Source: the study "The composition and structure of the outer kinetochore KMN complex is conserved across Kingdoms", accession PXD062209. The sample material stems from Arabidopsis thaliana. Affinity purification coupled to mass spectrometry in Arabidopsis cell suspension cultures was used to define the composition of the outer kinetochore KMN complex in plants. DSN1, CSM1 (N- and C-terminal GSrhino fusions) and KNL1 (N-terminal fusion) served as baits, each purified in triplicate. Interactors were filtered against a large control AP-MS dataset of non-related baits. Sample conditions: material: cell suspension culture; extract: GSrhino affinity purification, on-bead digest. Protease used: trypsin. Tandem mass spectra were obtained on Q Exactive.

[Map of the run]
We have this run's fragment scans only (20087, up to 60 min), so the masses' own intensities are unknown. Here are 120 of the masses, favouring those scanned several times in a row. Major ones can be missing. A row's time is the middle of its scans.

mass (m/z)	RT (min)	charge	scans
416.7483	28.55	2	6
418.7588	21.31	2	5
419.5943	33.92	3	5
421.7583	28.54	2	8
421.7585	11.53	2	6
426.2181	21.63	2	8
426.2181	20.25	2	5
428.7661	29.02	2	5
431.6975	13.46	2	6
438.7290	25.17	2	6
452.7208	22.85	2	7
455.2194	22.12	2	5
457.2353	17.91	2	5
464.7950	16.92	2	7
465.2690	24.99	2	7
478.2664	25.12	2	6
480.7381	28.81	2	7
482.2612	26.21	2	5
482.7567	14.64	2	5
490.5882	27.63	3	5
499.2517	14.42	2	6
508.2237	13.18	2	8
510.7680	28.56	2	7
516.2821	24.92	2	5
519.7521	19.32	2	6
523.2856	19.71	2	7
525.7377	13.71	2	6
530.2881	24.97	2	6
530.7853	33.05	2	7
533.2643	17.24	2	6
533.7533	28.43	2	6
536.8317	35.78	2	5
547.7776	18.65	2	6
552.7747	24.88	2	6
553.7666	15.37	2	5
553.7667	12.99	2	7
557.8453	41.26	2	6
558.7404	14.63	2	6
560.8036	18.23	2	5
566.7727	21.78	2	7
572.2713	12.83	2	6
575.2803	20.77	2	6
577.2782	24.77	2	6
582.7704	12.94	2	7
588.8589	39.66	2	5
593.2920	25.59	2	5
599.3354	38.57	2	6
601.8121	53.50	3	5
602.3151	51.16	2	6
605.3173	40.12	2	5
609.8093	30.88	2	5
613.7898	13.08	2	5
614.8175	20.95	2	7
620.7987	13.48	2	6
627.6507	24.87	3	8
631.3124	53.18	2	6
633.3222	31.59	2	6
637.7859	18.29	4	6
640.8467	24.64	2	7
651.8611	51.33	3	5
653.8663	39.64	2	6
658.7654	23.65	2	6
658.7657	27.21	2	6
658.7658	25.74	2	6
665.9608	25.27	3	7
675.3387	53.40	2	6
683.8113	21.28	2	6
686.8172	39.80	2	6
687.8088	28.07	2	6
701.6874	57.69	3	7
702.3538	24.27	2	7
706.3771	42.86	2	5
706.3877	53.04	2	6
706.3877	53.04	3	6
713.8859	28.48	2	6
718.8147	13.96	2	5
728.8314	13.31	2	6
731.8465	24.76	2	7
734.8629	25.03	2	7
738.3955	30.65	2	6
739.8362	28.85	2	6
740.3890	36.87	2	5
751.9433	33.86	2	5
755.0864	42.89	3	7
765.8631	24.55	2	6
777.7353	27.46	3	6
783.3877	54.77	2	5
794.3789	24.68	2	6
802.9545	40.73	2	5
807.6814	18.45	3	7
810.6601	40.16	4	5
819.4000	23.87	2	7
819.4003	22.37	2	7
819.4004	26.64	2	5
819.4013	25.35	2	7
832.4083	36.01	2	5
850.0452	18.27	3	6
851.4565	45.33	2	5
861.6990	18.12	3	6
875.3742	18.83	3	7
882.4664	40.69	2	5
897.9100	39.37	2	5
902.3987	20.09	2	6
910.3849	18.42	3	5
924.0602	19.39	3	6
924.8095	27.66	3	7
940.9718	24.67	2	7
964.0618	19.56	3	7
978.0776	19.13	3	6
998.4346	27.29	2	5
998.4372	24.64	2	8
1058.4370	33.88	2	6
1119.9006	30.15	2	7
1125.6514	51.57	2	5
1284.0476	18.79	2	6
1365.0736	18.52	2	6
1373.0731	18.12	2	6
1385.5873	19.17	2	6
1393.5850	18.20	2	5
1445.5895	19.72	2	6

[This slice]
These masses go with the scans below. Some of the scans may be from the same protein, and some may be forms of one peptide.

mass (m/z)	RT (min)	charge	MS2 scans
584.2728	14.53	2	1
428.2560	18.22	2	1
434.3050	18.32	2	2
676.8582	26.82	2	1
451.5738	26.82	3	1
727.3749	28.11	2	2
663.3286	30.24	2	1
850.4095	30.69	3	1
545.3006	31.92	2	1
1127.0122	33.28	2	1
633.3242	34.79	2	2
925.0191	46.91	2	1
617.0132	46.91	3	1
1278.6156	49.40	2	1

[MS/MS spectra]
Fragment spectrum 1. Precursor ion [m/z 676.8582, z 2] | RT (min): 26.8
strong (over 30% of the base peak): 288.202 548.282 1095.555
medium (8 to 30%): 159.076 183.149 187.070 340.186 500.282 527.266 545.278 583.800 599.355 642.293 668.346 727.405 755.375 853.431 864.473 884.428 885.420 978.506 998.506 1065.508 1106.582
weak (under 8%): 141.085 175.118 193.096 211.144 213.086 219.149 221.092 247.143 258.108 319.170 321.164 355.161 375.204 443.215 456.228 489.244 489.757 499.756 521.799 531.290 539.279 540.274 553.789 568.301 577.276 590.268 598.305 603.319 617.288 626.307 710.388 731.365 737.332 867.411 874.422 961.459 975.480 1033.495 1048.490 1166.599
Peak identities: 175.118 = y1, 288.202 = y2, 500.282 = y4, 599.355 = y5, 727.405 = y6, 864.473 = y7, 978.506 = y8, 489.757 = y8²⁺, 1106.582 = y9, 553.789 = y9²⁺, 603.319 = y10²⁺, 247.143 = b2, 375.204 = b3, 489.244 = b4, 626.307 = b5, 853.431 = b7, 1065.508 = b9, 710.388 = y6-NH3, 545.278 = y9-NH3²⁺, 737.332 = b6-NH3, 1048.490 = b9-NH3, 219.149 = a2, 598.305 = a5, 668.346 = precursor-NH3²⁺
Candidates, best first:
1) FVQNHQVPDLR | near certain, 99%
Source protein: Peter Pan-like protein (PPAN, Q9ASU7)

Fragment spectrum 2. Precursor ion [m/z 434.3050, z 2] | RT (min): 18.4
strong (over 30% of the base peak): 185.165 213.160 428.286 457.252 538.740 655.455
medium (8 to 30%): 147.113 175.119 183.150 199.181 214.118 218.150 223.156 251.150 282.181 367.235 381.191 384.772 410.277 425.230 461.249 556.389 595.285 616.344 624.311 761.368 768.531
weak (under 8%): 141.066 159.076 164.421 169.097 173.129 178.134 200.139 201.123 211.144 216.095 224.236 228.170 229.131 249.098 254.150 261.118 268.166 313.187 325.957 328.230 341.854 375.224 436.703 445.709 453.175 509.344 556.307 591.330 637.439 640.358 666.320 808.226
Peak identities: 147.113 = y1, 218.150 = y2, 428.286 = y4, 556.389 = y5, 655.455 = y6, 328.230 = y6²⁺, 768.531 = y7, 384.772 = y7²⁺, 213.160 = b2, 200.139 = y2-H2O, 201.123 = y2-NH3, 410.277 = y4-H2O, 185.165 = a2, 183.150 = int(PI-CO), 211.144 = int(PI), 228.170 = int(VK), 282.181 = int(PIA)
Candidates, best first:
1) VIVKPIAK | near certain, 99%
Source protein: a variant or close relative of Peter Pan-like protein (PPAN, Q9ASU7)

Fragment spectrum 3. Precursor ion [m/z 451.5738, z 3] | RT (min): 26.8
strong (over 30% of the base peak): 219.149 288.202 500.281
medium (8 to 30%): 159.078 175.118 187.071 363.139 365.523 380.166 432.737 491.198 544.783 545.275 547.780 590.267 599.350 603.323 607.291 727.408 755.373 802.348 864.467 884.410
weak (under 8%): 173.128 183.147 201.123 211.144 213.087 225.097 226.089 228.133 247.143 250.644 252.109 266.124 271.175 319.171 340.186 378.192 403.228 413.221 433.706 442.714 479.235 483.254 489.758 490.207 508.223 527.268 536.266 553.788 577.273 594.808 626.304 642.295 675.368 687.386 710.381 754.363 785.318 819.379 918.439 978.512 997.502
The same neutral mass as scan 1, in a different charge state and at about the same time. The peaks in common include scan 1's y4, y5, y6, y7, y8, y8²⁺, y9²⁺ and y10²⁺.
Peak identities: 175.118 = y1, 288.202 = y2, 403.228 = y3, 500.281 = y4, 250.644 = y4²⁺, 599.350 = y5, 727.408 = y6, 864.467 = y7, 432.737 = y7²⁺, 978.512 = y8, 489.758 = y8²⁺, 553.788 = y9²⁺, 603.323 = y10²⁺, 247.143 = b2, 626.304 = b5, 754.363 = b6, 271.175 = y2-NH3, 483.254 = y4-NH3, 710.381 = y6-NH3, 544.783 = y9-H2O²⁺, 545.275 = y9-NH3²⁺, 594.808 = y10-NH3²⁺, 219.149 = a2, 213.087 = int(PD), 228.133 = int(VQ), 252.109 = int(NH), 266.124 = int(HQ), 380.166 = int(QNH), 479.235 = int(VQNH), 508.223 = int(QNHQ)
Candidates, best first:
1) FVQNHQVPDLR | near certain, 99%
Source protein: Peter Pan-like protein (PPAN, Q9ASU7)

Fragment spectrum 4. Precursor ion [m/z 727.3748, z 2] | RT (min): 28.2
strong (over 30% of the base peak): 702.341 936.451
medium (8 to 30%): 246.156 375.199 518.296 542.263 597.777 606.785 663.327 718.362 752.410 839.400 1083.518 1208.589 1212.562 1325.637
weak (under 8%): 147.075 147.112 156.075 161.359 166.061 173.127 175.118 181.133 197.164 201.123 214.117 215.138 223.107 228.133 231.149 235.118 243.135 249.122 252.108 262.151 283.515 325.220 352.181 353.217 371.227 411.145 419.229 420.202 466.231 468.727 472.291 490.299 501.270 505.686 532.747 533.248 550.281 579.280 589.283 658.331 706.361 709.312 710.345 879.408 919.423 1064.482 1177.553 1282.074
Peak identities: 175.118 = y1, 246.156 = y2, 375.199 = y3, 702.341 = y6, 839.400 = y7, 420.202 = y7²⁺, 936.451 = y8, 468.727 = y8²⁺, 1083.518 = y9, 542.263 = y9²⁺, 1212.562 = y10, 606.785 = y10²⁺, 1325.637 = y11, 663.327 = y11²⁺, 371.227 = b3, 518.296 = b4, 752.410 = b6, 1208.589 = b10, 919.423 = y8-NH3, 597.777 = y10-H2O²⁺, 353.217 = b3-H2O, 501.270 = b4-NH3, 490.299 = a4, 718.362 = precursor-H2O²⁺, 215.138 = int(IE-CO), 235.118 = int(PH), 243.135 = int(IE)
Candidates, best first:
1) KIEFPHPTEEAR | near certain, 99%
Source protein: 26S proteasome regulatory subunit 6A homolog A (RPT5A, Q9SEI2) (or a close relative)

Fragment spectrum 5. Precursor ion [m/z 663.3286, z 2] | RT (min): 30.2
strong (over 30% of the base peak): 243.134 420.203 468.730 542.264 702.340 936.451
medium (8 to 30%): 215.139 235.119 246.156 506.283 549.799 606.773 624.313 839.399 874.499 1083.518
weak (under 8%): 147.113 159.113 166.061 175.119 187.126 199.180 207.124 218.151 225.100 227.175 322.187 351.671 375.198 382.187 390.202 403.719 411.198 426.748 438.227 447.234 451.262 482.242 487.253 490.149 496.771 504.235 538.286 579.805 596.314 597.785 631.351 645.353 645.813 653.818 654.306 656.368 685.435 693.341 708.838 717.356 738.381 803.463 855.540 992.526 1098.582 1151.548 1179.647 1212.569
Relative to scan 4, the neutral mass is about 128.09 Da lighter. The peaks in common include scan 4's y6, y7, y7²⁺, y8, y8²⁺, y9, y9²⁺ and y10. Shifted by that mass: scan 4's b3 to 243.134 (b2 here), b4 to 390.202 (b3 here), b6 to 624.313 (b5 here).
Peak identities: 175.119 = y1, 246.156 = y2, 375.198 = y3, 504.235 = y4, 702.340 = y6, 351.671 = y6²⁺, 839.399 = y7, 420.203 = y7²⁺, 936.451 = y8, 468.730 = y8²⁺, 1083.518 = y9, 542.264 = y9²⁺, 1212.569 = y10, 243.134 = b2, 390.202 = b3, 487.253 = b4, 624.313 = b5, 411.198 = y7-H2O²⁺, 597.785 = y10-H2O²⁺, 215.139 = a2, 596.314 = a5, 207.124 = int(PH-CO), 235.119 = int(PH), 382.187 = int(FPH)
Candidates, best first:
1) IEFPHPTEEAR | near certain, 99%
Source protein: 26S proteasome regulatory subunit 6A homolog A (RPT5A, Q9SEI2) (or a close relative)
Probably mixed in: LISHAGSLTNLAK, 2+, precursor 662.88. Ions: 147.113 = y1, 218.151 = y2, 227.175 = b2, 451.262 = b4, 803.463 = y8, 874.499 = y9, 1098.582 = y11

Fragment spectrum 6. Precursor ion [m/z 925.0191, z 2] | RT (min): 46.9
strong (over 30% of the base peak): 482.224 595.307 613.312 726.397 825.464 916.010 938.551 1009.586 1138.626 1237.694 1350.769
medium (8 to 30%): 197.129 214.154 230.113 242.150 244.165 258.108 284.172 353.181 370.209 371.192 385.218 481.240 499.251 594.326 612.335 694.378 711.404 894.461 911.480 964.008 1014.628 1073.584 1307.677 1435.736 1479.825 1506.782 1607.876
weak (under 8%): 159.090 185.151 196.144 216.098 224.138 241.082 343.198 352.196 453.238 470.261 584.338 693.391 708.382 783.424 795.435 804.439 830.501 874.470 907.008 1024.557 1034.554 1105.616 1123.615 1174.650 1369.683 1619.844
Peak identities: 284.172 = y2, 385.218 = y3, 613.312 = y5, 726.397 = y6, 825.464 = y7, 938.551 = y8, 1009.586 = y9, 1138.626 = y10, 1237.694 = y11, 1350.769 = y12, 1479.825 = y13, 1607.876 = y14, 804.439 = y14²⁺, 242.150 = b2, 370.209 = b3, 499.251 = b4, 612.335 = b5, 711.404 = b6, 911.480 = b8, 1024.557 = b9, 708.382 = y6-H2O, 795.435 = y14-H2O²⁺, 224.138 = b2-H2O, 352.196 = b3-H2O, 353.181 = b3-NH3, 481.240 = b4-H2O, 482.224 = b4-NH3, 594.326 = b5-H2O, 595.307 = b5-NH3, 693.391 = b6-H2O, 694.378 = b6-NH3, 894.461 = b8-NH3, 1105.616 = b10-H2O, 214.154 = a2, 584.338 = a5, 916.010 = precursor-H2O²⁺, 230.113 = int(QE-CO), 258.108 = int(QE), 371.192 = int(IQE), 470.261 = int(QELV)
Candidates, best first:
1) QIQELVEAIVLPMTHK | near certain, 99%
Source protein: 26S proteasome regulatory subunit 6A homolog A (RPT5A, Q9SEI2) (or a close relative)

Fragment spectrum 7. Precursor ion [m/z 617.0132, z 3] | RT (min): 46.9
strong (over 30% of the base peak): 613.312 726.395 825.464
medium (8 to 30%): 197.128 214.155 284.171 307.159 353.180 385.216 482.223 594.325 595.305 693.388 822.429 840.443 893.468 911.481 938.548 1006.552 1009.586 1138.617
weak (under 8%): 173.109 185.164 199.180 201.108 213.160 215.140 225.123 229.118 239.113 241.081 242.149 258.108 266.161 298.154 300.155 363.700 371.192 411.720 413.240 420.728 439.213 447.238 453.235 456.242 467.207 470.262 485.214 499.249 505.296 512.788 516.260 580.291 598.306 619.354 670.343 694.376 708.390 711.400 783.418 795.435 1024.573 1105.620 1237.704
The same neutral mass as scan 6, at another charge and at about the same time. The peaks in common include scan 6's y3, y5, y6, y7, y8, y9, y10 and y11.
Peak identities: 284.171 = y2, 385.216 = y3, 516.260 = y4, 613.312 = y5, 307.159 = y5²⁺, 726.395 = y6, 363.700 = y6²⁺, 825.464 = y7, 413.240 = y7²⁺, 938.548 = y8, 1009.586 = y9, 505.296 = y9²⁺, 1138.617 = y10, 1237.704 = y11, 619.354 = y11²⁺, 242.149 = b2, 499.249 = b4, 711.400 = b6, 840.443 = b7, 911.481 = b8, 1024.573 = b9, 266.161 = y2-H2O, 298.154 = y5-H2O²⁺, 708.390 = y6-H2O, 795.435 = y14-H2O²⁺, 225.123 = b2-NH3, 353.180 = b3-NH3, 482.223 = b4-NH3, 594.325 = b5-H2O, 595.305 = b5-NH3, 693.388 = b6-H2O, 694.376 = b6-NH3, 822.429 = b7-H2O, 893.468 = b8-H2O, 1006.552 = b9-H2O, 1105.620 = b10-H2O, 214.155 = a2, 185.164 = int(LV-CO), 213.160 = int(LV), 229.118 = int(VE), 239.113 = int(TH), 258.108 = int(QE), 300.155 = int(VEA), 371.192 = int(IQE), 467.207 = int(PMTH), 470.262 = int(QELV)
Candidates, best first:
1) QIQELVEAIVLPMTHK | near certain, 99%
Source protein: 26S proteasome regulatory subunit 6A homolog A (RPT5A, Q9SEI2) (or a close relative)

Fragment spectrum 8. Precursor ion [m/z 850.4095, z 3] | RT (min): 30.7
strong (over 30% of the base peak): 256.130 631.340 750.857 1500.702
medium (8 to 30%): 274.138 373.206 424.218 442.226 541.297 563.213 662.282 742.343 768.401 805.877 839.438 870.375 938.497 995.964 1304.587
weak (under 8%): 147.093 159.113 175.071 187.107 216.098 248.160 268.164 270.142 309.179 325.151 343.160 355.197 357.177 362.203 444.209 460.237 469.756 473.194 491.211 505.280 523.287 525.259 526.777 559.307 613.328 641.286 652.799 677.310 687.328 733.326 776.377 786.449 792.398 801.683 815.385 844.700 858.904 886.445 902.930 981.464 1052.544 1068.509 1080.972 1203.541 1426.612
Peak identities: no ion series assigned
Candidates, best first: not identified

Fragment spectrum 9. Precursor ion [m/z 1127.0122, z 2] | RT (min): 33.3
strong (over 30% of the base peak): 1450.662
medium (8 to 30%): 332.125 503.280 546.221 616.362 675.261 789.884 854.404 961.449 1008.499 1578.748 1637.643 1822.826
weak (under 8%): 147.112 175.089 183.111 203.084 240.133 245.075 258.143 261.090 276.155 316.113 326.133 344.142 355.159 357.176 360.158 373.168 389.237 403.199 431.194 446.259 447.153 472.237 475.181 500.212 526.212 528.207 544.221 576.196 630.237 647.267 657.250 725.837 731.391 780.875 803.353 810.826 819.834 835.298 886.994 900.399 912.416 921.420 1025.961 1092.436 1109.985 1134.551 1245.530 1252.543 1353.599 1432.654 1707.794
Peak identities: 147.112 = y1, 276.155 = y2, 389.237 = y3, 446.259 = y4, 503.280 = y5, 616.362 = y6, 731.391 = y7, 1008.499 = y9, 1353.599 = y12, 1450.662 = y13, 725.837 = y13²⁺, 1578.748 = y14, 789.884 = y14²⁺, 1707.794 = y15, 854.404 = y15²⁺, 1822.826 = y16, 961.449 = y17²⁺, 1025.961 = y18²⁺, 203.084 = b2, 332.125 = b3, 431.194 = b4, 546.221 = b5, 675.261 = b6, 803.353 = b7, 900.399 = b8, 1245.530 = b11, 1637.643 = b14, 258.143 = y2-H2O, 1432.654 = y13-H2O, 780.875 = y14-H2O²⁺, 528.207 = b5-H2O, 657.250 = b6-H2O, 810.826 = b14-NH3²⁺, 175.089 = a2, 403.199 = a4, 647.267 = a6, 245.075 = int(DE), 261.090 = int(ME), 326.133 = int(EVD-H2O), 344.142 = int(EVD), 355.159 = int(DEK-H2O), 357.176 = int(GGLE), 360.158 = int(MEV), 373.168 = int(DEK), 472.237 = int(VDEK), 475.181 = int(MEVD)
Candidates, best first:
1) AMEVDEKPTEDYNDIGGLEK | near certain, 99%
Source protein: 26S proteasome regulatory subunit 6A homolog A (RPT5A, Q9SEI2) (or a close relative)

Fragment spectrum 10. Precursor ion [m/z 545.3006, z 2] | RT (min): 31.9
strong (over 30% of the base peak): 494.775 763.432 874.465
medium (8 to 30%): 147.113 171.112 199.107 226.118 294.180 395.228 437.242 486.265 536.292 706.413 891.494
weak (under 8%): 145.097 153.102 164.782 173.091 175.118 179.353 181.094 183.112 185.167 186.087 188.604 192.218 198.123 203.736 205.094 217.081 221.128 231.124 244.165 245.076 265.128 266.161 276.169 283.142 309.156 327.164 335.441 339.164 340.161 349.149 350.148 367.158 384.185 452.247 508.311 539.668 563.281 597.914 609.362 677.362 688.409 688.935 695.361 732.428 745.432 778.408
Peak identities: 147.113 = y1, 294.180 = y2, 395.228 = y3, 508.311 = y4, 609.362 = y5, 706.413 = y6, 763.432 = y7, 891.494 = y8, 494.775 = y9²⁺, 199.107 = b2, 327.164 = b3, 384.185 = b4, 276.169 = y2-H2O, 874.465 = y8-NH3, 437.242 = y8-H2O²⁺, 486.265 = y9-NH3²⁺, 181.094 = b2-H2O, 309.156 = b3-H2O, 367.158 = b4-NH3, 677.362 = b7-H2O, 778.408 = b8-H2O, 171.112 = a2, 536.292 = precursor-H2O²⁺, 186.087 = int(QG), 198.123 = int(PQ-CO), 226.118 = int(PQ), 283.142 = int(PQG)
Candidates, best first:
1) TPQGPTLTFK | near certain, 99%
Source protein: Peter Pan-like protein (PPAN, Q9ASU7)

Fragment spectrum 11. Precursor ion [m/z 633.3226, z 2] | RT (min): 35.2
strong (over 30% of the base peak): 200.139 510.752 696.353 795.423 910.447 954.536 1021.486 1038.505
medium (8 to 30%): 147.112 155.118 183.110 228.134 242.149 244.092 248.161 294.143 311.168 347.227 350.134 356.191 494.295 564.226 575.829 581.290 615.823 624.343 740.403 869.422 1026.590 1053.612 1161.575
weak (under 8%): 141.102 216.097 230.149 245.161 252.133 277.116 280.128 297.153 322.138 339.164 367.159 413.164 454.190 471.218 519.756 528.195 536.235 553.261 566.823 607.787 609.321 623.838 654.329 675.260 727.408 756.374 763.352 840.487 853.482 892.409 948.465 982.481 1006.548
Peak identities: 147.112 = y1, 248.161 = y2, 347.227 = y3, 494.295 = y4, 609.321 = y5, 696.353 = y6, 795.423 = y7, 910.447 = y8, 1038.505 = y9, 519.756 = y9²⁺, 228.134 = b2, 356.191 = b3, 471.218 = b4, 230.149 = y2-H2O, 1021.486 = y9-NH3, 510.752 = y9-H2O²⁺, 339.164 = b3-NH3, 454.190 = b4-NH3, 553.261 = b5-NH3, 200.139 = a2, 216.097 = int(QD-CO), 242.149 = int(LQ), 244.092 = int(QD), 350.134 = int(SDF)
Candidates, best first:
1) NLQDVSDFVTK | near certain, 99%
Source protein: Peter Pan-like protein (PPAN, Q9ASU7)

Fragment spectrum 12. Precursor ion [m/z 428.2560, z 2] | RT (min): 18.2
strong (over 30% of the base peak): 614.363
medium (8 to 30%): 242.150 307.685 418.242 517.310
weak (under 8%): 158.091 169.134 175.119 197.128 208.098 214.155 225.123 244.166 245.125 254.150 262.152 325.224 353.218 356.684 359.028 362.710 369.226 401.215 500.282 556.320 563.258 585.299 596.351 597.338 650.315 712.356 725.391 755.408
Peak identities: 175.119 = y1, 262.152 = y2, 418.242 = y4, 517.310 = y5, 614.363 = y6, 307.685 = y6²⁺, 242.150 = b2, 158.091 = y1-NH3, 245.125 = y2-NH3, 401.215 = y4-NH3, 500.282 = y5-NH3, 596.351 = y6-H2O, 597.338 = y6-NH3, 725.391 = y7-NH3, 362.710 = y7-H2O²⁺, 225.123 = b2-NH3, 214.155 = a2, 169.134 = int(PV-CO), 197.128 = int(PV), 254.150 = int(PVG), 353.218 = int(PVGV)
Candidates, best first:
1) LQPVGVSR | near certain, 99%
Source protein: Peter Pan-like protein (PPAN, Q9ASU7)

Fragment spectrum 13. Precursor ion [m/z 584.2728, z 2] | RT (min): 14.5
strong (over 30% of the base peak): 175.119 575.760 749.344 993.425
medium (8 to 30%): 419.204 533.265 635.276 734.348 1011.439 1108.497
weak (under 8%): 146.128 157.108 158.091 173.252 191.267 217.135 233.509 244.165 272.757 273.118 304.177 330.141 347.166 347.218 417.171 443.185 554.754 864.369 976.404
Peak identities: 175.119 = y1, 347.166 = y3, 533.265 = y5, 749.344 = y7, 864.369 = y8, 1011.439 = y9, 304.177 = b2, 419.204 = b3, 635.276 = b5, 734.348 = b6, 993.425 = b9, 157.108 = y1-H2O, 158.091 = y1-NH3, 273.118 = y2-NH3, 330.141 = y3-NH3, 417.171 = y4-NH3, 976.404 = b9-NH3, 575.760 = precursor-NH3²⁺
Candidates, best first:
1) RFDSEVSGDR | near certain, 99%
Source protein: 26S proteasome regulatory subunit 6A homolog A (RPT5A, Q9SEI2) (or a close relative)

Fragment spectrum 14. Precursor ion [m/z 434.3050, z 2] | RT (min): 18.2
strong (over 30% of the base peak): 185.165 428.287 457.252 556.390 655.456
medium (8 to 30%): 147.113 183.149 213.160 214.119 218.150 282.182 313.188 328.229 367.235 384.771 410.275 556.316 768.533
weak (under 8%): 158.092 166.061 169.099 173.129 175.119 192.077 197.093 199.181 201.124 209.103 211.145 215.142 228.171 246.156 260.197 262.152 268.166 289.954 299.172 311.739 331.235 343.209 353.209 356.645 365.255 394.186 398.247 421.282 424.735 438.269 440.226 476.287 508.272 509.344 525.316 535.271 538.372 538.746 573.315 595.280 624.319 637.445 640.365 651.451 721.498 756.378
The same precursor as scan 2 and at about the same time. Recurring here: that scan's b2, y1, y2, y4, y6, y6²⁺, y7 and y7²⁺.
Peak identities: 147.113 = y1, 218.150 = y2, 331.235 = y3, 428.287 = y4, 655.456 = y6, 328.229 = y6²⁺, 768.533 = y7, 384.771 = y7²⁺, 213.160 = b2, 721.498 = b7, 201.124 = y2-NH3, 410.275 = y4-H2O, 185.165 = a2, 183.149 = int(PI-CO), 211.145 = int(PI), 228.171 = int(VK), 282.182 = int(PIA)
Candidates, best first:
1) VIVKPIAK | near certain, 99%
Source protein: a variant or close relative of Peter Pan-like protein (PPAN, Q9ASU7)

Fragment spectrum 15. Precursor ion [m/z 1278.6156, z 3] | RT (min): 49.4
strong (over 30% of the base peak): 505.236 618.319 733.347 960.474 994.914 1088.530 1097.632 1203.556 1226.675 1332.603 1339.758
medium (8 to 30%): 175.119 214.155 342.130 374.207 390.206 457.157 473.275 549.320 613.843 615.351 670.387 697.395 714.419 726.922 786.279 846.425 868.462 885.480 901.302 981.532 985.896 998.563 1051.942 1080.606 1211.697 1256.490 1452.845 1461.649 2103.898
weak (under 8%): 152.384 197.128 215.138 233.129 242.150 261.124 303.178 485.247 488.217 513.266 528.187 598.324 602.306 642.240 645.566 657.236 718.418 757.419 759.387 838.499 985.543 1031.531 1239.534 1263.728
Peak identities: 175.119 = y1, 303.178 = y2, 390.206 = y3, 505.236 = y4, 618.319 = y5, 733.347 = y6, 846.425 = y7, 960.474 = y8, 1088.530 = y10, 1203.556 = y11, 1332.603 = y12, 1461.649 = y13, 994.914 = y18²⁺, 1051.942 = y19²⁺, 242.150 = b2, 615.351 = b5, 714.419 = b6, 885.480 = b8, 998.563 = b9, 1097.632 = b10, 1226.675 = b11, 1339.758 = b12, 1452.845 = b13, 598.324 = b5-NH3, 697.395 = b6-NH3, 868.462 = b8-NH3, 981.532 = b9-NH3, 1080.606 = b10-NH3, 214.155 = a2, 233.129 = int(PY-CO), 261.124 = int(PY), 342.130 = int(PED), 374.207 = int(LPY), 457.157 = int(PEDD), 473.275 = int(PYLV), 657.236 = int(PEDDAE)
Candidates, best first:
1) QLPYLVGNIVEILEM(ox)NPEDDAEEDGANIDLDSQR at M+3 | very likely, 90%
Source protein: 26S proteasome regulatory subunit 6A homolog A (RPT5A, Q9SEI2)

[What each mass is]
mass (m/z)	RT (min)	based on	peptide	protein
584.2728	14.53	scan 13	RFDSEVSGDR	RPT5A (or a close relative)
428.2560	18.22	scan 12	LQPVGVSR	PPAN
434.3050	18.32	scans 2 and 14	VIVKPIAK	a variant or close relative of PPAN
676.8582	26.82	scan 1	FVQNHQVPDLR	PPAN
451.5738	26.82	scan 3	FVQNHQVPDLR	PPAN
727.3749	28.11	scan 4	KIEFPHPTEEAR	RPT5A (or a close relative)
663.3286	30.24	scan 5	IEFPHPTEEAR	RPT5A (or a close relative)
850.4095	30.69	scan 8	unknown	-
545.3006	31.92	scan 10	TPQGPTLTFK	PPAN
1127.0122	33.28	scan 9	AMEVDEKPTEDYNDIGGLEK	RPT5A (or a close relative)
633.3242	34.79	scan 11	NLQDVSDFVTK	PPAN
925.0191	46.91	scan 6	QIQELVEAIVLPMTHK	RPT5A (or a close relative)
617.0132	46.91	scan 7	QIQELVEAIVLPMTHK	RPT5A (or a close relative)
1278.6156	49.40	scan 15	QLPYLVGNIVEILEM(ox)NPEDDAEEDGANIDLDSQR at M+3	RPT5A

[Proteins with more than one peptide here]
- Scans 1, 2, 3, 10, 11, 12 and 14: 5 peptides of Peter Pan-like protein (PPAN, Q9ASU7) or of its close relatives.
- Scans 4, 5, 6, 7, 9, 13 and 15: 6 peptides of 26S proteasome regulatory subunit 6A homolog A (RPT5A, Q9SEI2). These scans cover residues 69-102, 159-194, 280-289 and 336-347 of its 424 residues. 5 of the peptides could also come from a close relative.